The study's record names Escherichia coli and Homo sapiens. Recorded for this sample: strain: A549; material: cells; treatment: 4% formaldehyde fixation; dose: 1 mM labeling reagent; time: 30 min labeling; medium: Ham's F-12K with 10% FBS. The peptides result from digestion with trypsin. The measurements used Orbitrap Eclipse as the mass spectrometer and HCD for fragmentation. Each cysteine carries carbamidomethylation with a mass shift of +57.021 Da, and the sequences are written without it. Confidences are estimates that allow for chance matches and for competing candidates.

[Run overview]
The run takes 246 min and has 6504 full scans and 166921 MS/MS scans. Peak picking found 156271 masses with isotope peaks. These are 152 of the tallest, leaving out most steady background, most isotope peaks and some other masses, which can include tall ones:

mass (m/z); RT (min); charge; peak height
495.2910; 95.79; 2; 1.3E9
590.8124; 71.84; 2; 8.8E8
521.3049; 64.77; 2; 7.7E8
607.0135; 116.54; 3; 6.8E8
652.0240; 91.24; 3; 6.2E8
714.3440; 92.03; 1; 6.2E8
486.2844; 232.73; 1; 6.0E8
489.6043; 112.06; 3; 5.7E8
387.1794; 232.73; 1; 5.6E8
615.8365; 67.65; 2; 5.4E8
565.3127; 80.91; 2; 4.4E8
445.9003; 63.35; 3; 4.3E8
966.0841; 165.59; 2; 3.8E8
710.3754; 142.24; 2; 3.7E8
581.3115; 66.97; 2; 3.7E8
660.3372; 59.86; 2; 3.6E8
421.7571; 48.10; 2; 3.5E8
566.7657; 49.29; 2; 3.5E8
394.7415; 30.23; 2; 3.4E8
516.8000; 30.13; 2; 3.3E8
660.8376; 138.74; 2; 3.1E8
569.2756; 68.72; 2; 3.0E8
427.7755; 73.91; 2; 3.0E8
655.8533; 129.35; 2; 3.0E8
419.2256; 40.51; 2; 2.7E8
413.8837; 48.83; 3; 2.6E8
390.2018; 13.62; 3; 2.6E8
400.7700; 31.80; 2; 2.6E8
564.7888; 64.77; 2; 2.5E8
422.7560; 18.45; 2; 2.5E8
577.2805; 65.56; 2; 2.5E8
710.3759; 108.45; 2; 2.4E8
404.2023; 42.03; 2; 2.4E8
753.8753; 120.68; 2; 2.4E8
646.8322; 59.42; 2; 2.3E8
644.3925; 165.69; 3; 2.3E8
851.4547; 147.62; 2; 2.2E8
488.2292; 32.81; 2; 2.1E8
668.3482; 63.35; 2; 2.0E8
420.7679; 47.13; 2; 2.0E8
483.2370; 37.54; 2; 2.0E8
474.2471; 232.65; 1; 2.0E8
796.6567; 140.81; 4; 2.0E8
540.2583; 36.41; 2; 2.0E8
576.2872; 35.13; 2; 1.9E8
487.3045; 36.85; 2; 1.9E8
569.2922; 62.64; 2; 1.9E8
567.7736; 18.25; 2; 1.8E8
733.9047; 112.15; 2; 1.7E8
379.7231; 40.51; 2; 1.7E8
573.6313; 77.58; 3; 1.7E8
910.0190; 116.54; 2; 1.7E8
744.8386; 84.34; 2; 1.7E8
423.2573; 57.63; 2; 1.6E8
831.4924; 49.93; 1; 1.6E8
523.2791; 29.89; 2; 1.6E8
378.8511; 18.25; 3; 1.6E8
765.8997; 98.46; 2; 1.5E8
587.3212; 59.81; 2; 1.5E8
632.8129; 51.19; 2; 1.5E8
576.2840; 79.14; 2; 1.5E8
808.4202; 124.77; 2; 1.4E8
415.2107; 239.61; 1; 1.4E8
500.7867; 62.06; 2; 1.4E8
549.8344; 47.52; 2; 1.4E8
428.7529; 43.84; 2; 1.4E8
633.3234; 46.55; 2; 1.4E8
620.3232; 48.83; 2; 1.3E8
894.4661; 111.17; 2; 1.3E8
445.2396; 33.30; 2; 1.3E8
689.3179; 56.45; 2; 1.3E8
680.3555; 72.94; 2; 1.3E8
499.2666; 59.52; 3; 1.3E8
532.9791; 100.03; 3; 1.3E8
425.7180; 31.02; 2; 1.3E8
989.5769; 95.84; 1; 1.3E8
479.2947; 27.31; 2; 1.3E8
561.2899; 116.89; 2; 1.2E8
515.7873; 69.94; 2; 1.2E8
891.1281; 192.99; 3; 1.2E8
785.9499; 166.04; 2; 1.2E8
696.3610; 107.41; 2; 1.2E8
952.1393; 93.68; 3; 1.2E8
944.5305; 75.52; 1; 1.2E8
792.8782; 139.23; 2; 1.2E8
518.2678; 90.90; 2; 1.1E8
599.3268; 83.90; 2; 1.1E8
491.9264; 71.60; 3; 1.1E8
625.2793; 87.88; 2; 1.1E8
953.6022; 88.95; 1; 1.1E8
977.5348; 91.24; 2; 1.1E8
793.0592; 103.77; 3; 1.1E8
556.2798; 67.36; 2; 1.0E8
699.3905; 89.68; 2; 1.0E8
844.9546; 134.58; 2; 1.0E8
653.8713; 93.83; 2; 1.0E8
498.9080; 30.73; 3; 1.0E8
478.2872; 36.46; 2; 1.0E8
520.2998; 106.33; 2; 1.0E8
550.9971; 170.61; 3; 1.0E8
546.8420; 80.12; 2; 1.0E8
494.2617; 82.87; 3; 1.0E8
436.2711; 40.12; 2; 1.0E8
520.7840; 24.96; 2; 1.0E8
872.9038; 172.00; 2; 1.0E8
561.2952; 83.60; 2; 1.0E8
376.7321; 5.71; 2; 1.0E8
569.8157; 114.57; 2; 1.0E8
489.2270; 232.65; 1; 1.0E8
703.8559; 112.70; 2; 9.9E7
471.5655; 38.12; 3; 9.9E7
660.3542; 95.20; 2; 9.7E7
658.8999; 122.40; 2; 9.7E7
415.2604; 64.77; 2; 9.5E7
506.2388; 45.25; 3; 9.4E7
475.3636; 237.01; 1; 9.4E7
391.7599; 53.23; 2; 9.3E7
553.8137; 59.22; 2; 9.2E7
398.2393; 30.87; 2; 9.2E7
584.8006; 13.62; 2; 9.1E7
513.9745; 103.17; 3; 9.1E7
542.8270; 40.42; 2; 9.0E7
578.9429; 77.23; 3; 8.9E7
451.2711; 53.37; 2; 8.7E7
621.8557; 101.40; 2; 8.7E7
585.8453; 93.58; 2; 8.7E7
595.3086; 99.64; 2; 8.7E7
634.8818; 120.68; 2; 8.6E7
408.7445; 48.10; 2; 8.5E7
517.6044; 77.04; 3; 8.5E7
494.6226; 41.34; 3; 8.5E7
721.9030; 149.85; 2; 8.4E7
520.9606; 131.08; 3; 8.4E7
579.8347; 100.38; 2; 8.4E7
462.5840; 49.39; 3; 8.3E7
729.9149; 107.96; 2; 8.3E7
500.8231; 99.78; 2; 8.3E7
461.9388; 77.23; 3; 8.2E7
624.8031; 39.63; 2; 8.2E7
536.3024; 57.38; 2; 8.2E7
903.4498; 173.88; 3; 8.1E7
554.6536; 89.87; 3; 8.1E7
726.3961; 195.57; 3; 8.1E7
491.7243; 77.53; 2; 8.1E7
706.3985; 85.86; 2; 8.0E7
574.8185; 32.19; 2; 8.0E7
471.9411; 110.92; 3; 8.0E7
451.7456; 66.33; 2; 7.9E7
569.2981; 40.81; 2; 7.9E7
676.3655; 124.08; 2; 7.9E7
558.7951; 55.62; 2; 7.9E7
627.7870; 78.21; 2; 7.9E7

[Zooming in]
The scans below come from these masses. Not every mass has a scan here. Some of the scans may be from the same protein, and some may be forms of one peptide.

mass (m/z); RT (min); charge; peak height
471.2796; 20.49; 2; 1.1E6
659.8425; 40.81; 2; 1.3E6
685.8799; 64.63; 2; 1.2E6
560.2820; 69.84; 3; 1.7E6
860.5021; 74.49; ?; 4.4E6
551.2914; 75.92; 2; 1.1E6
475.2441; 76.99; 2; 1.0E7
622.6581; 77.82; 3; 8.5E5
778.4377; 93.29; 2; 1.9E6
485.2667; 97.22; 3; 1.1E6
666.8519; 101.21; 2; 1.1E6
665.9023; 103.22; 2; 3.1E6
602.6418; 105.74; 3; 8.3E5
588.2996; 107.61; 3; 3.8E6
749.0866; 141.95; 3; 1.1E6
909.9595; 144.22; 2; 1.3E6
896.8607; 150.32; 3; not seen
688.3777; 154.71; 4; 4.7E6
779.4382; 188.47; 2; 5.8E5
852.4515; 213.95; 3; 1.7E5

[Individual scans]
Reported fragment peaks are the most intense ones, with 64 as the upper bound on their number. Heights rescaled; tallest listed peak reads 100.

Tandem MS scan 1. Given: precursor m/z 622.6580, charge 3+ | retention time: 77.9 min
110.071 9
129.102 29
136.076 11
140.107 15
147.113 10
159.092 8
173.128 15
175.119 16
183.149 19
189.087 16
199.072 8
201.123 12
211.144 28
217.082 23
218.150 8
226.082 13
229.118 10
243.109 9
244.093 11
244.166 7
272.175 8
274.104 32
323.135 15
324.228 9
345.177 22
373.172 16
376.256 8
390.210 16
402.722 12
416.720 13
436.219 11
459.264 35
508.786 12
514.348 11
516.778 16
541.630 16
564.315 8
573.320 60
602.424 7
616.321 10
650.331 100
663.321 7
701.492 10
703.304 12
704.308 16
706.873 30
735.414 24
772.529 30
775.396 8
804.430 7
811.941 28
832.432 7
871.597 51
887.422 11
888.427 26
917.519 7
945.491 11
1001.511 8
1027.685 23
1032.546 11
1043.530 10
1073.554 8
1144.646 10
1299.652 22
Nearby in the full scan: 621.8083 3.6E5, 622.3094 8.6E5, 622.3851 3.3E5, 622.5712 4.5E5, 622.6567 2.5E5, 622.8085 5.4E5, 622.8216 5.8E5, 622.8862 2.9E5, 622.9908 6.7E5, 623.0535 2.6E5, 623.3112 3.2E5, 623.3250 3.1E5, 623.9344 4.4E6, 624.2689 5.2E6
Peak identities: 147.113 -> y1; 218.150 -> y2; 1073.554 -> y9; 1299.652 -> y11; 650.331 -> y11^2+; 706.873 -> y12^2+; 811.941 -> y14^2+; 541.630 -> y14^3+; 244.093 -> b2; 129.102 -> y1-H2O; 201.123 -> y2-NH3; 226.082 -> b2-H2O; 323.135 -> b3-H2O; 436.219 -> b4-H2O; 775.396 -> b7-H2O; 324.228 -> internal-PLL
ID: ENPLLPEEEEQRAIAK
P(correct): 90%
Protein: Eukaryotic translation initiation factor 4 gamma 2 (EIF4G2, P78344)
Probably mixed in: SEGVVAVLLTKK, charge 2, m/z 622.38; its peaks: 217.082 -> b2; 274.104 -> b3; 373.172 -> b4; 376.256 -> y3; 602.424 -> y5; 701.492 -> y6; 772.529 -> y7; 871.597 -> y8; 1027.685 -> y10

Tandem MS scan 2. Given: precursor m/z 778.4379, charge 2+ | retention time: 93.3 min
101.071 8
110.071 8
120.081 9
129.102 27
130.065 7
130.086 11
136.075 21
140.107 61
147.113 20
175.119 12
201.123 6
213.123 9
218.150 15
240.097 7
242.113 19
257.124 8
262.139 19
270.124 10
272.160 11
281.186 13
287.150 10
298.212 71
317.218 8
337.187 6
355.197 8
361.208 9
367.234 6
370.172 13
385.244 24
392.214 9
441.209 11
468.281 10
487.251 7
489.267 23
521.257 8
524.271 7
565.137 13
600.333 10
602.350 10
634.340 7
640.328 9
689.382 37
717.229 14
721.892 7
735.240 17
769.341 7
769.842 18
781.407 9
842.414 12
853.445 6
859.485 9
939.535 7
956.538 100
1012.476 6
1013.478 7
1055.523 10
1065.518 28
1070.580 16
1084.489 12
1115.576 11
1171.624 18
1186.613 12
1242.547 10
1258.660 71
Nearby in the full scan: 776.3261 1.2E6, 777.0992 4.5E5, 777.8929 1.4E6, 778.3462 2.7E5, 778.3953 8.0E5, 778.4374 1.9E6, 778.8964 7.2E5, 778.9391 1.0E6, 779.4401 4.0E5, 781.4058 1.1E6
Peak identities: 147.113 -> y1; 218.150 -> y2; 317.218 -> y3; 489.267 -> y5; 602.350 -> y6; 689.382 -> y7; 859.485 -> y9; 956.538 -> y10; 1070.580 -> y11; 1171.624 -> y12; 1258.660 -> y13; 721.892 -> y14^2+; 298.212 -> b2; 385.244 -> b3; 600.333 -> b5; 129.102 -> y1-H2O; 130.086 -> y1-NH3; 201.123 -> y2-NH3; 281.186 -> b2-NH3; 367.234 -> b3-H2O; 468.281 -> b4-H2O; 272.160 -> internal-K[Propionyl]S; 355.197 -> internal-PGIS; 370.172 -> internal-TNPG; 487.251 -> internal-K[Propionyl]STN
ID: IK[Propionyl]STNPGISIGDVAK
P(correct): 90%
Protein: High mobility group protein B3 (HMGB3, O15347)

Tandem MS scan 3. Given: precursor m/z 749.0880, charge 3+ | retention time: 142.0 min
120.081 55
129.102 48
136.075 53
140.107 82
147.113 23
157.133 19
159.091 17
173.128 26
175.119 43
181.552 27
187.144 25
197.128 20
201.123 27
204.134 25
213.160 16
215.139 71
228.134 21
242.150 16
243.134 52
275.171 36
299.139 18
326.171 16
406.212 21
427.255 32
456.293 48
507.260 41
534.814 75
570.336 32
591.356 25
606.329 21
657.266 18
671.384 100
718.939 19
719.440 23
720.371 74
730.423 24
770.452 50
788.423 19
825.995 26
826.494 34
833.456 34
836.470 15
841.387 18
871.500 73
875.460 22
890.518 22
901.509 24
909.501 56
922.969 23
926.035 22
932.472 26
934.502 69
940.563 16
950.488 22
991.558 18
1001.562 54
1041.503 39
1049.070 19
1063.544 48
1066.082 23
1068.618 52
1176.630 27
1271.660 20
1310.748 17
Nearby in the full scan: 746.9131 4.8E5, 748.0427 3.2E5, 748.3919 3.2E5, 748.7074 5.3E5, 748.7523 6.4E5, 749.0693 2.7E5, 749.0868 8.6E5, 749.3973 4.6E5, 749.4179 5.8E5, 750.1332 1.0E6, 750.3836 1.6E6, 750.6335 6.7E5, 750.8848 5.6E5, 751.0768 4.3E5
Peak identities: 147.113 -> y1; 204.134 -> y2; 275.171 -> y3; 406.212 -> y4; 507.260 -> y5; 606.329 -> y6; 720.371 -> y7; 833.456 -> y8; 934.502 -> y9; 1063.544 -> y10; 1176.630 -> y11; 909.501 -> y16^2+; 1001.562 -> y17^2+; 1066.082 -> y18^2+; 243.134 -> b2; 427.255 -> b3; 730.423 -> b5; 940.563 -> b7; 1068.618 -> b8; 534.814 -> b8^2+; 591.356 -> b9^2+; 1310.748 -> b10; 129.102 -> y1-H2O; 215.139 -> a2; 173.128 -> internal-VT-CO; 201.123 -> internal-VT; 228.134 -> internal-IN; 242.150 -> internal-LQ; 120.081 -> F immonium
ID: LEK[Propionyl]FRPLQLETINVTMAGK via the M+1 peak
P(correct): 90%
Protein: ATP-dependent DNA helicase Q1 (RECQL, P46063)

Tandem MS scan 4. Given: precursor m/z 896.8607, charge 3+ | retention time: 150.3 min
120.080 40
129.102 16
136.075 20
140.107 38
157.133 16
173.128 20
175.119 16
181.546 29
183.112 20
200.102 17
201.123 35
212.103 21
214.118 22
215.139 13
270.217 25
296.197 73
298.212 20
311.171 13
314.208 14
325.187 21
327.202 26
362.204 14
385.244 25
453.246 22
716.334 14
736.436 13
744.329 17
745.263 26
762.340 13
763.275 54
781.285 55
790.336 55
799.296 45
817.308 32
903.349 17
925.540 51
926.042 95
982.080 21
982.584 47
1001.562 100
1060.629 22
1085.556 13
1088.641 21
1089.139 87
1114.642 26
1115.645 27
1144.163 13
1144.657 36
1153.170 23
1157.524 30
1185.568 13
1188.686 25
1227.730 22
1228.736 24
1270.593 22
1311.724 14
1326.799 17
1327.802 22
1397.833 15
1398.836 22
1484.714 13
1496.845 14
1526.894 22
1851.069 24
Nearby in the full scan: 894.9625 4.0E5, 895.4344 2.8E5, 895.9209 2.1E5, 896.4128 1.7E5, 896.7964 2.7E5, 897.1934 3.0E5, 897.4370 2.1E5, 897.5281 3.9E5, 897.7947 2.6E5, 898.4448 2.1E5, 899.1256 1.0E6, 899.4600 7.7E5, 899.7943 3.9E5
Peak identities: 362.204 -> y3; 1001.562 -> y8; 1114.642 -> y9; 1227.730 -> y10; 1326.799 -> y11; 1397.833 -> y12; 925.540 -> y16^2+; 982.080 -> y17^2+; 1088.641 -> y20^2+; 201.123 -> b2; 314.208 -> b3; 385.244 -> b4; 129.102 -> y1-H2O; 1144.163 -> y21-NH3^2+; 183.112 -> b2-H2O; 296.197 -> b3-H2O; 173.128 -> a2; 214.118 -> internal-GGV; 325.187 -> internal-LPN; 327.202 -> internal-GGVL; 453.246 -> internal-PNIQ; 926.042 -> y16^2+ iso1; 982.584 -> y17^2+ iso1; 1115.645 -> y9 iso1; 1228.736 -> y10 iso1; 1327.802 -> y11 iso1; 1398.836 -> y12 iso1
ID: VTIAQGGVLPNIQAVLLPKK[Propionyl]TESQK
P(correct): 45%
Not ruled out: VTIAQGGVLPNIQAVLLPK[Propionyl]KTESQK [45%]
The peaks do not settle the modification site.
Protein: Histone H2A.J (H2AJ, Q9BTM1)

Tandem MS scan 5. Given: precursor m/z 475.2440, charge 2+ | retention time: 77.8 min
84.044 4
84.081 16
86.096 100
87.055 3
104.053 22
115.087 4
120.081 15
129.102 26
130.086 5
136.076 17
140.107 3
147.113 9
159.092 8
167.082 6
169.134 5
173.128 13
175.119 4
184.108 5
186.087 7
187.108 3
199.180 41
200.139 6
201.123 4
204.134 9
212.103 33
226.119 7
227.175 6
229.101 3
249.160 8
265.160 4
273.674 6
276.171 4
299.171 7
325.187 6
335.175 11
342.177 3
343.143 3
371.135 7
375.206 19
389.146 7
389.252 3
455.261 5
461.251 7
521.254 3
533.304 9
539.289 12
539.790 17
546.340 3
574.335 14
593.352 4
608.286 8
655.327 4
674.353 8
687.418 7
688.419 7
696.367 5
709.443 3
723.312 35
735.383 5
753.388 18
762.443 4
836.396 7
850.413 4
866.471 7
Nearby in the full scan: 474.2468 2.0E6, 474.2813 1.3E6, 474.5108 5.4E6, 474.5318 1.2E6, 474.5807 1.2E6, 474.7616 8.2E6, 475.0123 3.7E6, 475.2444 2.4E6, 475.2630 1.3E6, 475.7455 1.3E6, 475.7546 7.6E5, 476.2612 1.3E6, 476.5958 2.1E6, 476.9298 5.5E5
Peak identities: 147.113 -> y1; 204.134 -> y2; 335.175 -> y3; 521.254 -> y4; 608.286 -> y5; 723.312 -> y6; 836.396 -> y7; 227.175 -> b2; 129.102 -> y1-H2O; 130.086 -> y1-NH3; 187.108 -> y2-NH3; 199.180 -> a2; 371.135 -> internal-DSW-H2O; 389.146 -> internal-DSW; 84.081 -> K-NH3 immonium; 86.096 -> L/I immonium; 104.053 -> M immonium; 159.092 -> W immonium
ID: LIDSWMGK
P(correct): 99%
Protein: ATP-dependent DNA helicase Q1 (RECQL, P46063)
Probably mixed in: FKGQILMPNIGYGSNKK, charge 4, m/z 474.51; its peaks: 276.171 -> b2; 389.252 -> y3; 461.251 -> b4; 533.304 -> y5; 574.335 -> b5; 687.418 -> b6; 696.367 -> y6; 753.388 -> y7; 866.471 -> y8

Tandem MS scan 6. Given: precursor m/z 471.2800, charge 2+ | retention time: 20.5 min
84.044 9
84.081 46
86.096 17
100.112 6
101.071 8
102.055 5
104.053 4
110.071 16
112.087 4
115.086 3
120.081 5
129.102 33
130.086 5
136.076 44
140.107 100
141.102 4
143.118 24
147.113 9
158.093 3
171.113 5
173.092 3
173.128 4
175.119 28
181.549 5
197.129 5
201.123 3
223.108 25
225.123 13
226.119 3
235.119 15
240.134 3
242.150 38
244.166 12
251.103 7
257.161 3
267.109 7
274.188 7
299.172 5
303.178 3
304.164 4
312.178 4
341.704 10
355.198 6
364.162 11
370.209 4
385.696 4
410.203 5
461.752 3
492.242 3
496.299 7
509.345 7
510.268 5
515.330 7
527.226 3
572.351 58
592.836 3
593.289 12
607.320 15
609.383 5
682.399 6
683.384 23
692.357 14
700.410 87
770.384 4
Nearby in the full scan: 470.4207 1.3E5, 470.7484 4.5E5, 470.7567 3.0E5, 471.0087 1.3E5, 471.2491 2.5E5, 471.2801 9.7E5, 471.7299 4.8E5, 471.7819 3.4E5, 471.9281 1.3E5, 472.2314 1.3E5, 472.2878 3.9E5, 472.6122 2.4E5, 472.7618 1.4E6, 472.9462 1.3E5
Peak identities: 175.119 -> y1; 274.188 -> y2; 515.330 -> y4; 572.351 -> y5; 700.410 -> y6; 242.150 -> b2; 370.209 -> b3; 158.093 -> y1-NH3; 257.161 -> y2-NH3; 683.384 -> y6-NH3; 225.123 -> b2-NH3; 410.203 -> b4-NH3; 299.172 -> internal-GGK[Propionyl]; 84.044 -> Q-NH3 immonium; 101.071 -> Q immonium; 112.087 -> R-NH3 immonium
ID: GK[Propionyl]QGGK[Propionyl]VR
P(correct): 90%
Protein: Histone H2A.J (H2AJ, Q9BTM1)

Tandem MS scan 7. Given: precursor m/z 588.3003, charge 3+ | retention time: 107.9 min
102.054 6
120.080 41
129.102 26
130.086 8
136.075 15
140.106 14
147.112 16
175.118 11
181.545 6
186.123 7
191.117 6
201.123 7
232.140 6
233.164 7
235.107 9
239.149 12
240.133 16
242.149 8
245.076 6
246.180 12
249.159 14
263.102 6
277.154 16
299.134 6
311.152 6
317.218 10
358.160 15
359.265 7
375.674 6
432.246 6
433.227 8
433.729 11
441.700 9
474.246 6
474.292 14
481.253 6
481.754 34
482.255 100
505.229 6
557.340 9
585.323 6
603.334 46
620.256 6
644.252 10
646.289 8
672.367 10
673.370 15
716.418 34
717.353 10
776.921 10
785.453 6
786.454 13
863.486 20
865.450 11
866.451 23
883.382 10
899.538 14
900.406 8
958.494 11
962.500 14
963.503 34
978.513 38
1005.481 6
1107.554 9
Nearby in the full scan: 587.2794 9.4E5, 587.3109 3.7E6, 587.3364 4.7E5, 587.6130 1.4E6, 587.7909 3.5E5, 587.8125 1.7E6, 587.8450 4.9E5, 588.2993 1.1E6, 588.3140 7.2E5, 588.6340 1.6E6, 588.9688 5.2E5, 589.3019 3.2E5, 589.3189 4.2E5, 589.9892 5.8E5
Peak identities: 147.112 -> y1; 246.180 -> y2; 359.265 -> y3; 474.292 -> y4; 603.334 -> y5; 716.418 -> y6; 863.486 -> y7; 432.246 -> y7^2+; 978.513 -> y8; 1107.554 -> y9; 900.406 -> b8; 129.102 -> y1-H2O; 130.086 -> y1-NH3; 585.323 -> y5-H2O; 239.149 -> b2-H2O; 240.133 -> b2-NH3; 120.080 -> b2-H2O^2+; 883.382 -> b8-NH3; 441.700 -> b8-H2O^2+; 299.134 -> internal-PSN; 358.160 -> internal-IED; 505.229 -> internal-EDFI; 644.252 -> internal-PSNTED; 102.054 -> E immonium
ID: QKPSNTEDFIEDIVK
P(correct): 99%
Protein: ATP-dependent DNA helicase Q1 (RECQL, P46063)

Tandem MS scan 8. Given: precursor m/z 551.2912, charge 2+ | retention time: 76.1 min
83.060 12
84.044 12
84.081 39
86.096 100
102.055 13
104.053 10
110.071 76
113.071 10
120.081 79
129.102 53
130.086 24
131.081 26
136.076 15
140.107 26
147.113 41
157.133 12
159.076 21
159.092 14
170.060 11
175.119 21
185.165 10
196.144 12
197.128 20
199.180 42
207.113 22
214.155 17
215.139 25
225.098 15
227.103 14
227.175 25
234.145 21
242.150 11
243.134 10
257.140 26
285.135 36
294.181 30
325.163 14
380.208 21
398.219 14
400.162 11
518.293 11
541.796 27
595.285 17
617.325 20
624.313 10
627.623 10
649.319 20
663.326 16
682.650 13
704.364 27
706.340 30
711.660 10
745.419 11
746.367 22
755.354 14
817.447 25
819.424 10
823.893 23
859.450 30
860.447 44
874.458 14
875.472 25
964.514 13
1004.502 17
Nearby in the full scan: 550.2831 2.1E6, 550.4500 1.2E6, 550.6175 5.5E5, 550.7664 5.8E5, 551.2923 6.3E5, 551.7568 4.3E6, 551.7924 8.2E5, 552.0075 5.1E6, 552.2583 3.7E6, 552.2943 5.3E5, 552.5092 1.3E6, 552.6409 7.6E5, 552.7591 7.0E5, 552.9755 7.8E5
Peak identities: 147.113 -> y1; 234.145 -> y2; 704.364 -> y6; 817.447 -> y7; 964.514 -> y8; 285.135 -> b2; 398.219 -> b3; 624.313 -> b5; 755.354 -> b6; 129.102 -> y1-H2O; 130.086 -> y1-NH3; 380.208 -> b3-H2O; 257.140 -> a2; 84.044 -> E-H2O immonium; 84.081 -> K-NH3 immonium; 86.096 -> L/I immonium; 102.055 -> E immonium; 104.053 -> M immonium; 110.071 -> H immonium; 120.081 -> F immonium
ID: HFLPEMLSK
P(correct): 99%
Protein: Eukaryotic translation initiation factor 4 gamma 2 (EIF4G2, P78344)

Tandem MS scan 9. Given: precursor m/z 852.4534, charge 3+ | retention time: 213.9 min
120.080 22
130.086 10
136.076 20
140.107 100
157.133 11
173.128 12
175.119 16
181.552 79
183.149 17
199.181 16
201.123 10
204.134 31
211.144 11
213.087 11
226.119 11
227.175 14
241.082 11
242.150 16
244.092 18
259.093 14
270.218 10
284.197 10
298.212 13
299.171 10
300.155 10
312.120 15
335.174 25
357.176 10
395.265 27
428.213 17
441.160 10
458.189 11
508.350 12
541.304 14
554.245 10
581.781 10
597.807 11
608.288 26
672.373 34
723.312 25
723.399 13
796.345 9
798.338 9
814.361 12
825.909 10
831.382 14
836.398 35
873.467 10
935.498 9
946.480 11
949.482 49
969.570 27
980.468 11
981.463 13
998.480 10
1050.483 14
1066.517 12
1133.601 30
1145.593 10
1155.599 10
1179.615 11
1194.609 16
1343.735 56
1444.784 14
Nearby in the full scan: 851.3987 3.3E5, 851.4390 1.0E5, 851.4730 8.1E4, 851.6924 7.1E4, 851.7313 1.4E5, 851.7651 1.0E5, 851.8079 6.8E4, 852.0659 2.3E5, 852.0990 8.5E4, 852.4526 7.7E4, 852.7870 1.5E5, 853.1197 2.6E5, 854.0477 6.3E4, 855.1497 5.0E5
Compared with scan 5, the neutral mass is about 1605.86 Da heavier. Recurring here: scan 5's y2, y3, y5, y6 and y7.
Peak identities: 204.134 -> y2; 335.174 -> y3; 608.288 -> y5; 723.312 -> y6; 836.398 -> y7; 949.482 -> y8; 1133.601 -> y9; 1343.735 -> y11; 672.373 -> y11^2+; 1444.784 -> y12; 458.189 -> b4; 814.361 -> b7; 998.480 -> b8; 130.086 -> y1-NH3; 312.120 -> b3-NH3; 441.160 -> b4-NH3; 554.245 -> b5-NH3; 796.345 -> b7-H2O; 980.468 -> b8-H2O; 1194.609 -> b10-H2O; 597.807 -> b10-H2O^2+; 357.176 -> internal-ELN; 395.265 -> internal-PLK[Propionyl]; 428.213 -> internal-NEK[Propionyl]; 508.350 -> internal-PLK[Propionyl]L
ID: QAEELNEK[Propionyl]LTPLK[Propionyl]LIDSWMGK
P(correct): 90%
Protein: ATP-dependent DNA helicase Q1 (RECQL, P46063)

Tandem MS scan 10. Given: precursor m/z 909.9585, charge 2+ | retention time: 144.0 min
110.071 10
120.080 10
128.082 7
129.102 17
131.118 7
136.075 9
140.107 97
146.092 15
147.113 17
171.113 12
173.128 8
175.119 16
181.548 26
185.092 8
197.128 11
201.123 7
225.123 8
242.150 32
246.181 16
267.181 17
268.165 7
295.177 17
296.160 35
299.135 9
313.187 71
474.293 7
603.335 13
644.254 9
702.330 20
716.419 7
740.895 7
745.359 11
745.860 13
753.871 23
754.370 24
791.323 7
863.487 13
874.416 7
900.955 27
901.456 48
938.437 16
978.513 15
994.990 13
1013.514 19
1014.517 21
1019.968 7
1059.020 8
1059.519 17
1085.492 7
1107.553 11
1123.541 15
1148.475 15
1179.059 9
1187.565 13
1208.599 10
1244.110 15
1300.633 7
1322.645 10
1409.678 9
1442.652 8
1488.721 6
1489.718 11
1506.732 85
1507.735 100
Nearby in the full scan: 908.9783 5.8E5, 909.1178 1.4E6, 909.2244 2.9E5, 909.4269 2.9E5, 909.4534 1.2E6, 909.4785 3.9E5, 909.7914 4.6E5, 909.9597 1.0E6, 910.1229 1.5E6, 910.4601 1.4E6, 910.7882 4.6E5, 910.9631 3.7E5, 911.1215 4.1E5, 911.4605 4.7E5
Against scan 7, the neutral mass is about 56.02 Da heavier. The peaks in common include that scan's y1, y2, y4, y5, y6, y7, y8 and y9.
Peak identities: 147.113 -> y1; 246.181 -> y2; 474.293 -> y4; 603.335 -> y5; 716.419 -> y6; 863.487 -> y7; 978.513 -> y8; 1107.553 -> y9; 1208.599 -> y10; 1322.645 -> y11; 1409.678 -> y12; 1506.732 -> y13; 753.871 -> y13^2+; 313.187 -> b2; 129.102 -> y1-H2O; 1488.721 -> y13-H2O; 1489.718 -> y13-NH3; 745.359 -> y13-NH3^2+; 295.177 -> b2-H2O; 296.160 -> b2-NH3; 1085.492 -> b9-H2O; 1442.652 -> b12-H2O; 900.955 -> precursor-H2O^2+; 185.092 -> internal-PS; 299.135 -> internal-PSN; 644.254 -> internal-PSNTED; 120.080 -> F immonium; 745.860 -> y13-NH3^2+ iso1; 754.370 -> y13^2+ iso1; 901.456 -> precursor-H2O^2+ iso1; 1507.735 -> y13 iso1
ID: QK[Propionyl]PSNTEDFIEDIVK
P(correct): 85%
Protein: ATP-dependent DNA helicase Q1 (RECQL, P46063)

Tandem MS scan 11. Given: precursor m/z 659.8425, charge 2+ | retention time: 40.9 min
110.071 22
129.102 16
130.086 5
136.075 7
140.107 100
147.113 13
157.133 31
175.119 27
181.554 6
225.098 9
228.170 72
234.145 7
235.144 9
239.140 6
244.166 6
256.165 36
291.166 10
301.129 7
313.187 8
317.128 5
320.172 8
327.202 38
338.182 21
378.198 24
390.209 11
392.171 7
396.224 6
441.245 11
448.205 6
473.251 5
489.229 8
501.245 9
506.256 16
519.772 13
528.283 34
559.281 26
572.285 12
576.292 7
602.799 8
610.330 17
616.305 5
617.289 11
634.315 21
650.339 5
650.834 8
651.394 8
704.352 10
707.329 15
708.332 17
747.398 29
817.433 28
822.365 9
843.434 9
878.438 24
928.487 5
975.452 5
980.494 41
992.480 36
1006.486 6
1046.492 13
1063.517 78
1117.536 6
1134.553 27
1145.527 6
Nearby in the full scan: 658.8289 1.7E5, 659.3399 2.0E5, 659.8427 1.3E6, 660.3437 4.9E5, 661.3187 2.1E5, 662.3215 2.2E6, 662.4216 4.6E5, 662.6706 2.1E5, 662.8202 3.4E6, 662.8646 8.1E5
Peak identities: 147.113 -> y1; 234.145 -> y2; 291.166 -> y3; 378.198 -> y4; 506.256 -> y5; 634.315 -> y6; 747.398 -> y7; 878.438 -> y8; 992.480 -> y9; 1063.517 -> y10; 1134.553 -> y11; 256.165 -> b2; 327.202 -> b3; 441.245 -> b4; 572.285 -> b5; 129.102 -> y1-H2O; 130.086 -> y1-NH3; 489.229 -> y5-NH3; 616.305 -> y6-H2O; 617.289 -> y6-NH3; 975.452 -> y9-NH3; 1046.492 -> y10-NH3; 1117.536 -> y11-NH3; 239.140 -> b2-NH3; 157.133 -> a1; 228.170 -> a2; 650.834 -> precursor-H2O^2+; 317.128 -> internal-ANM; 501.245 -> internal-MLQQ
ID: K[Propionyl]AANMLQQSGSK
P(correct): 90%
Protein: ATP-dependent DNA helicase Q1 (RECQL, P46063)

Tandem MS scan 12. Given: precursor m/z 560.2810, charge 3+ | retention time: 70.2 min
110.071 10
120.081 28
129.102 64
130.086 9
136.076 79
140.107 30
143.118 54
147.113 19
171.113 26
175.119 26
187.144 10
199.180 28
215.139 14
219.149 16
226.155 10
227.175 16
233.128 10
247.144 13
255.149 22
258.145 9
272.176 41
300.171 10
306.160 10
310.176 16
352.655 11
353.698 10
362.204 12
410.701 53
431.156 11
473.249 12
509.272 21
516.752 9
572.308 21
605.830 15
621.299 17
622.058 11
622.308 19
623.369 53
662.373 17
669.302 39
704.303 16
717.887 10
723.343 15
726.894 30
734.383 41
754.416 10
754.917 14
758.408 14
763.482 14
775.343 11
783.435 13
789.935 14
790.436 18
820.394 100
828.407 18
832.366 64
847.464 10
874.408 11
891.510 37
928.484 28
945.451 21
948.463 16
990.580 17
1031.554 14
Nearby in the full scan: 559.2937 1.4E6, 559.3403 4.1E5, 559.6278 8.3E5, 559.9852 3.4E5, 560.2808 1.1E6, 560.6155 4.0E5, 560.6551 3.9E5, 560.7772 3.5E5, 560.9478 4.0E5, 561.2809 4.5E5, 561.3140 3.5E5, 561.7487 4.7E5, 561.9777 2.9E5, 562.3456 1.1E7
Peak identities: 147.113 -> y1; 362.204 -> y3; 509.272 -> y4; 669.302 -> y5; 832.366 -> y6; 945.451 -> y7; 621.299 -> b6; 734.383 -> b7; 847.464 -> b8; 129.102 -> y1-H2O; 130.086 -> y1-NH3; 258.145 -> y2-NH3; 120.081 -> F immonium; 136.076 -> Y immonium
ID: YKGQSGIIYCFSQK
P(correct): 99%
Protein: ATP-dependent DNA helicase Q1 (RECQL, P46063)

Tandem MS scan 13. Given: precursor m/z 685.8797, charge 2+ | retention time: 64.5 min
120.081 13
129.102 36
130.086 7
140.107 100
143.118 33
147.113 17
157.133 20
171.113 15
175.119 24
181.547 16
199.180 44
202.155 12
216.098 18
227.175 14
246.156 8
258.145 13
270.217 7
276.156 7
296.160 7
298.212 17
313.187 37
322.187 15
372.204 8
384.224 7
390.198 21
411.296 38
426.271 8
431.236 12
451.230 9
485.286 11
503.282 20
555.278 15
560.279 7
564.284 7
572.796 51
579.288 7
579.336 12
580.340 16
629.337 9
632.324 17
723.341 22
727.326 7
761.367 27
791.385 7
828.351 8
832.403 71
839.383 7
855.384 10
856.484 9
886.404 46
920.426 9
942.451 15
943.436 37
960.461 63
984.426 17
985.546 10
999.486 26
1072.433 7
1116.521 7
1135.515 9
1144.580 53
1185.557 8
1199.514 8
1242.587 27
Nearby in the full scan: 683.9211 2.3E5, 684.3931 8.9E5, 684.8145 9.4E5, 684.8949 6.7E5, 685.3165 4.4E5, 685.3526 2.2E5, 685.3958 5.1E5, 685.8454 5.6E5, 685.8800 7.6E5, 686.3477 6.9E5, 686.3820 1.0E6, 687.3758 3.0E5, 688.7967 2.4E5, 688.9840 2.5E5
Peak identities: 147.113 -> y1; 276.156 -> y2; 390.198 -> y3; 503.282 -> y4; 632.324 -> y5; 761.367 -> y6; 832.403 -> y7; 960.461 -> y8; 1144.580 -> y9; 572.796 -> y9^2+; 629.337 -> y10^2+; 227.175 -> b2; 411.296 -> b3; 129.102 -> y1-H2O; 130.086 -> y1-NH3; 258.145 -> y2-H2O; 942.451 -> y8-H2O; 943.436 -> y8-NH3; 564.284 -> y9-NH3^2+; 199.180 -> a2; 270.217 -> internal-LK[Propionyl]-CO; 298.212 -> internal-LK[Propionyl]; 313.187 -> internal-K[Propionyl]Q; 384.224 -> internal-K[Propionyl]QA; 426.271 -> internal-LK[Propionyl]Q
ID: ILK[Propionyl]QAEELNEK
P(correct): 90%
Protein: ATP-dependent DNA helicase Q1 (RECQL, P46063)

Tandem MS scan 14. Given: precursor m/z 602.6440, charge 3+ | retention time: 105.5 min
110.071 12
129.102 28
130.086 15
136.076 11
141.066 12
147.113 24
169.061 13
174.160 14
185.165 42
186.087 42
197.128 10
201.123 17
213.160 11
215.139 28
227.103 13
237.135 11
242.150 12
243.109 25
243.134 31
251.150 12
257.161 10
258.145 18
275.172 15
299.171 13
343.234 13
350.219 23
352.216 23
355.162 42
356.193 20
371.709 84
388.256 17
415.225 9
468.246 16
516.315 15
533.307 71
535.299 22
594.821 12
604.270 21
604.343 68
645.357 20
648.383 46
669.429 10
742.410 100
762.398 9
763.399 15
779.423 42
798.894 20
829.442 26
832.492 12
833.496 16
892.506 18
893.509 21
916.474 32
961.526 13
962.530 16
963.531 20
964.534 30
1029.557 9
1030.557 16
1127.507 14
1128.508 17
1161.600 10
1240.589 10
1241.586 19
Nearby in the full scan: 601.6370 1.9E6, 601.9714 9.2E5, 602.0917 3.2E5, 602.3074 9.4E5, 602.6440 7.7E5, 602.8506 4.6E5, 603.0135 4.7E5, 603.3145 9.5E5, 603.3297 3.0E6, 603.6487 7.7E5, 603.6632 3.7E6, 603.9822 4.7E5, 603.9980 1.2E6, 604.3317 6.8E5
Peak identities: no ion series assigned
ID: no reliable match

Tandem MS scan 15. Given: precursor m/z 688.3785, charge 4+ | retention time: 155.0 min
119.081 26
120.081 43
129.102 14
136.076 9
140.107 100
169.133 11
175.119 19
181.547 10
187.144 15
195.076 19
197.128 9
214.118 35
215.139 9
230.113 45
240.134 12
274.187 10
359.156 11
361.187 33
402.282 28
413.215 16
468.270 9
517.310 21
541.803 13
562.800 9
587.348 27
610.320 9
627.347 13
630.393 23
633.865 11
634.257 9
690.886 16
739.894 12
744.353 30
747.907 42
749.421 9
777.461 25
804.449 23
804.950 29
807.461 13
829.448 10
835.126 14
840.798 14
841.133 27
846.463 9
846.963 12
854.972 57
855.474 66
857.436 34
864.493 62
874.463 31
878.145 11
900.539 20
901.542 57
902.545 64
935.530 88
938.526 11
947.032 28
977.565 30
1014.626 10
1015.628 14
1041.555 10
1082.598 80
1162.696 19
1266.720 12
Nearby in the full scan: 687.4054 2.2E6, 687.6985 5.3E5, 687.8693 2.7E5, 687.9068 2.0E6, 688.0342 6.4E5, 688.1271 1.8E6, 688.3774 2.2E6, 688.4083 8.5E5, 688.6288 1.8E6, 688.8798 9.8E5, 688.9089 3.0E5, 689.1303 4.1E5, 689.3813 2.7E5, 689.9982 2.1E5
Peak identities: no ion series assigned
ID: unidentified

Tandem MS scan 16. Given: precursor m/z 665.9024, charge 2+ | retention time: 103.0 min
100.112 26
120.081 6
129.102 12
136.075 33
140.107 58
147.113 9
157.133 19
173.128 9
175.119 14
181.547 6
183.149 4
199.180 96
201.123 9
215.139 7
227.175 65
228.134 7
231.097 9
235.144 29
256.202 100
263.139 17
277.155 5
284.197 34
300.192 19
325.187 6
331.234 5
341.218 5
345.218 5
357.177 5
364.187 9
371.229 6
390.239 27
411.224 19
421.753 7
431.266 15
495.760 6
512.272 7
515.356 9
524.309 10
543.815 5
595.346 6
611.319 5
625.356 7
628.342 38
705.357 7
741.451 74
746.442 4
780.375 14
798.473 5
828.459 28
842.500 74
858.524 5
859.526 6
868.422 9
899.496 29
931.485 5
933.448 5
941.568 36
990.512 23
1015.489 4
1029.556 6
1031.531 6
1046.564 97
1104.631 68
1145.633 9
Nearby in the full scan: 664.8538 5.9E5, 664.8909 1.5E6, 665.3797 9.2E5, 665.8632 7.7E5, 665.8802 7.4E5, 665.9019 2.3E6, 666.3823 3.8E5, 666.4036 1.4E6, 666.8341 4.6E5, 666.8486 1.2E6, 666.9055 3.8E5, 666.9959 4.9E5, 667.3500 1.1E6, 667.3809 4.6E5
Peak identities: 147.113 -> y1; 331.234 -> y3; 515.356 -> y4; 741.451 -> y6; 371.229 -> y6^2+; 842.500 -> y7; 421.753 -> y7^2+; 941.568 -> y8; 1104.631 -> y9; 227.175 -> b2; 390.239 -> b3; 129.102 -> y1-H2O; 201.123 -> y2-NH3; 543.815 -> y9-H2O^2+; 199.180 -> a2; 364.187 -> internal-YVT; 411.224 -> internal-PEK[Propionyl]; 512.272 -> internal-TPEK[Propionyl]; 524.309 -> internal-PEK[Propionyl]I; 595.346 -> internal-PEK[Propionyl]IA; 136.075 -> Y immonium
ID: LIYVTPEK[Propionyl]IAK
P(correct): 90%
Protein: ATP-dependent DNA helicase Q1 (RECQL, P46063)

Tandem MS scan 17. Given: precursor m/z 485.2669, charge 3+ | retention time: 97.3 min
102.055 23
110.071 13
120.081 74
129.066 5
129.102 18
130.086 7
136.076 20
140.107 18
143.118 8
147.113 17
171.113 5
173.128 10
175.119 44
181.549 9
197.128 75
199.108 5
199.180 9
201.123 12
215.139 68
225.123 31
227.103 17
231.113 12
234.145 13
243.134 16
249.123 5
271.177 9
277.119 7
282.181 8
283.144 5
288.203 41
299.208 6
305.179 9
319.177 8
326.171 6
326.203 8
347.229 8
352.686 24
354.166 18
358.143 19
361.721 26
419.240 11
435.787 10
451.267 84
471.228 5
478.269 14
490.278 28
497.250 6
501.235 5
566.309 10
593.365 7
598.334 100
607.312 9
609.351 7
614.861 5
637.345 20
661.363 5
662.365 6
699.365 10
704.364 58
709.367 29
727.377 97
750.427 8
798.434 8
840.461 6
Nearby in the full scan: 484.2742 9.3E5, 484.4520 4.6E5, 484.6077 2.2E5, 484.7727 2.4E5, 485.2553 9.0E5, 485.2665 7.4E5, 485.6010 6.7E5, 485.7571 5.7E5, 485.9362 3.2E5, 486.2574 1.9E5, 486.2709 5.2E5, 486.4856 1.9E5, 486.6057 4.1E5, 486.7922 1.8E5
Against scan 8, this peptide measures about 352.21 Da heavier. The peaks in common include scan 8's y1, y2 and y6. Shifted by that mass: that scan's b2 to 637.345 (b5 here), b3 to 750.427 (b6 here).
Peak identities: 147.113 -> y1; 234.145 -> y2; 347.229 -> y3; 478.269 -> y4; 607.312 -> y5; 704.364 -> y6; 352.686 -> y6^2+; 490.278 -> b4; 637.345 -> b5; 319.177 -> b5^2+; 750.427 -> b6; 129.102 -> y1-H2O; 130.086 -> y1-NH3; 609.351 -> a5; 358.143 -> internal-PEM; 419.240 -> internal-PK[Propionyl]H; 471.228 -> internal-LPEM; 566.309 -> internal-PK[Propionyl]HF; 102.055 -> E immonium; 110.071 -> H immonium; 120.081 -> F immonium
ID: APK[Propionyl]HFLPEMLSK
P(correct): 75%
Protein: Eukaryotic translation initiation factor 4 gamma 2 (EIF4G2, P78344), if the peptide is right

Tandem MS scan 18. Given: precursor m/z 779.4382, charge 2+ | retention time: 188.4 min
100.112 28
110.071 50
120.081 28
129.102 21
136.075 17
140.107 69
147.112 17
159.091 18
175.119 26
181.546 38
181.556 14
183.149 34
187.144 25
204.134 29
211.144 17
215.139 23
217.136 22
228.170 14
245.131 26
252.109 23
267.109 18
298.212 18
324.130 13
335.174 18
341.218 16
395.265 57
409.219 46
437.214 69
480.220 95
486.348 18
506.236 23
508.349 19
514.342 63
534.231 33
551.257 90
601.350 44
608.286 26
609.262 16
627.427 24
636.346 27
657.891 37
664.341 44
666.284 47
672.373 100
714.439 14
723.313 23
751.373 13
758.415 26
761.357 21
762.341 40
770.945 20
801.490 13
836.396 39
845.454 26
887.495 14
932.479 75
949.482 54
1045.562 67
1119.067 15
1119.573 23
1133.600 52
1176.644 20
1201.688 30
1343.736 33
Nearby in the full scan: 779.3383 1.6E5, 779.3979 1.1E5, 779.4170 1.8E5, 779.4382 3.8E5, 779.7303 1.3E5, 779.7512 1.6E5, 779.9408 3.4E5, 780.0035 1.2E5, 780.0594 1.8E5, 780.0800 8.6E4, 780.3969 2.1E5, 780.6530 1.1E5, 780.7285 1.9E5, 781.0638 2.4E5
Against scan 9, the neutral mass is about 997.48 Da lighter. Shared peaks include that scan's y3, y5, y6, y7, y8, y9, y11 and y11^2+.
Peak identities: 147.112 -> y1; 204.134 -> y2; 335.174 -> y3; 608.286 -> y5; 723.313 -> y6; 836.396 -> y7; 949.482 -> y8; 1133.600 -> y9; 1343.736 -> y11; 672.373 -> y11^2+; 215.139 -> b2; 129.102 -> y1-H2O; 187.144 -> a2; 395.265 -> internal-PLK[Propionyl]; 508.349 -> internal-PLK[Propionyl]L; 159.091 -> W immonium
ID: LTPLK[Propionyl]LIDSWMGK
P(correct): 90%
Protein: ATP-dependent DNA helicase Q1 (RECQL, P46063)

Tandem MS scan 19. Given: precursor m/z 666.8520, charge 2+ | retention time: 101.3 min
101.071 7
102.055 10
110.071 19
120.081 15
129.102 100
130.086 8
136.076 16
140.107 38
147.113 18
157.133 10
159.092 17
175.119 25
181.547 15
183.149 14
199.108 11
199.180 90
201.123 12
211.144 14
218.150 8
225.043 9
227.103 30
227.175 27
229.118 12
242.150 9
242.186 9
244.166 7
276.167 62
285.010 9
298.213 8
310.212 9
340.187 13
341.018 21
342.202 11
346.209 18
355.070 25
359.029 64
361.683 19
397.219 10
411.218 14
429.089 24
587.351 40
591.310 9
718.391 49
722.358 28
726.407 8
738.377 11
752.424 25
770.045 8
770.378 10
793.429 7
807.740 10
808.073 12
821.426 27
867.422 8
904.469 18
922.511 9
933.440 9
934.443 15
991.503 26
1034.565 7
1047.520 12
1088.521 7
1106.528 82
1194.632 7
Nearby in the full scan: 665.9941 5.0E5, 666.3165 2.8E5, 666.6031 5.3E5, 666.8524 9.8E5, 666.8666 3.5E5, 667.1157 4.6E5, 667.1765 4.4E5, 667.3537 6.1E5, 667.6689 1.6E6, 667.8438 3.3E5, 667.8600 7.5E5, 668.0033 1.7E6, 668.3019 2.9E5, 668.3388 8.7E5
Against scan 5, this peptide measures about 383.22 Da heavier. Shared peaks include that scan's b2 and y1. Moved by the same mass: that scan's y2 to 587.351 (y6 here), y3 to 718.391 (y7 here), y4 to 904.469 (y8 here), y5 to 991.503 (y9 here), y6 to 1106.528 (y10 here).
Peak identities: 147.113 -> y1; 218.150 -> y2; 346.209 -> y4; 587.351 -> y6; 718.391 -> y7; 904.469 -> y8; 991.503 -> y9; 1106.528 -> y10; 227.175 -> b2; 342.202 -> b3; 129.102 -> y1-H2O; 130.086 -> y1-NH3; 201.123 -> y2-NH3; 1088.521 -> y10-H2O; 199.180 -> a2; 159.092 -> W immonium
ID: LIDSWMGK[Propionyl]GAAK
P(correct): 90%
Protein: ATP-dependent DNA helicase Q1 (RECQL, P46063)

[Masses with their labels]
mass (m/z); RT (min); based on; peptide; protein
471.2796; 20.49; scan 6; GK[Propionyl]QGGK[Propionyl]VR; H2AJ
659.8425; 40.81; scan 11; K[Propionyl]AANMLQQSGSK; RECQL
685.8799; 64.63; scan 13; ILK[Propionyl]QAEELNEK; RECQL
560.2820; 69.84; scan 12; YKGQSGIIYCFSQK; RECQL
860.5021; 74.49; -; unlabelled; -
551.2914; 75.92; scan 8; HFLPEMLSK; EIF4G2
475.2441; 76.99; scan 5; LIDSWMGK; RECQL
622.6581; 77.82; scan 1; ENPLLPEEEEQRAIAK; EIF4G2
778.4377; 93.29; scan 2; IK[Propionyl]STNPGISIGDVAK; HMGB3
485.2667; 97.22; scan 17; APK[Propionyl]HFLPEMLSK (uncertain); EIF4G2, if the peptide is right
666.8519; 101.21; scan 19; LIDSWMGK[Propionyl]GAAK; RECQL
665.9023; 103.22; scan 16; LIYVTPEK[Propionyl]IAK; RECQL
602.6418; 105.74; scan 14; unlabelled; -
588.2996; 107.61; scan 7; QKPSNTEDFIEDIVK; RECQL
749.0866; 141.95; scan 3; LEK[Propionyl]FRPLQLETINVTMAGK via the M+1 peak; RECQL
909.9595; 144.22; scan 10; QK[Propionyl]PSNTEDFIEDIVK; RECQL
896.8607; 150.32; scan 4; VTIAQGGVLPNIQAVLLPKK[Propionyl]TESQK (site uncertain); H2AJ
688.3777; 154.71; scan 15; unlabelled; -
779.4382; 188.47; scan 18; LTPLK[Propionyl]LIDSWMGK; RECQL
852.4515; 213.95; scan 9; QAEELNEK[Propionyl]LTPLK[Propionyl]LIDSWMGK; RECQL

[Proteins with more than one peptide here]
- Scans 1 and 8: 2 peptides of Eukaryotic translation initiation factor 4 gamma 2 (EIF4G2, P78344). These scans cover residues 189-204 and 576-584 of its 907 residues. Scan 17 may belong here too.
- Scans 3, 5, 7, 9, 10, 11, 12, 13, 16, 18 and 19: 10 peptides of ATP-dependent DNA helicase Q1 (RECQL, P46063). These scans cover residues 89-107, 186-196, 292-306, 312-325, 499-526 and 626-637 of its 649 residues.
- Scans 4 and 6: 2 peptides of Histone H2A.J (H2AJ, Q9BTM1). These scans cover residues 5-12 and 101-125 of its 129 residues.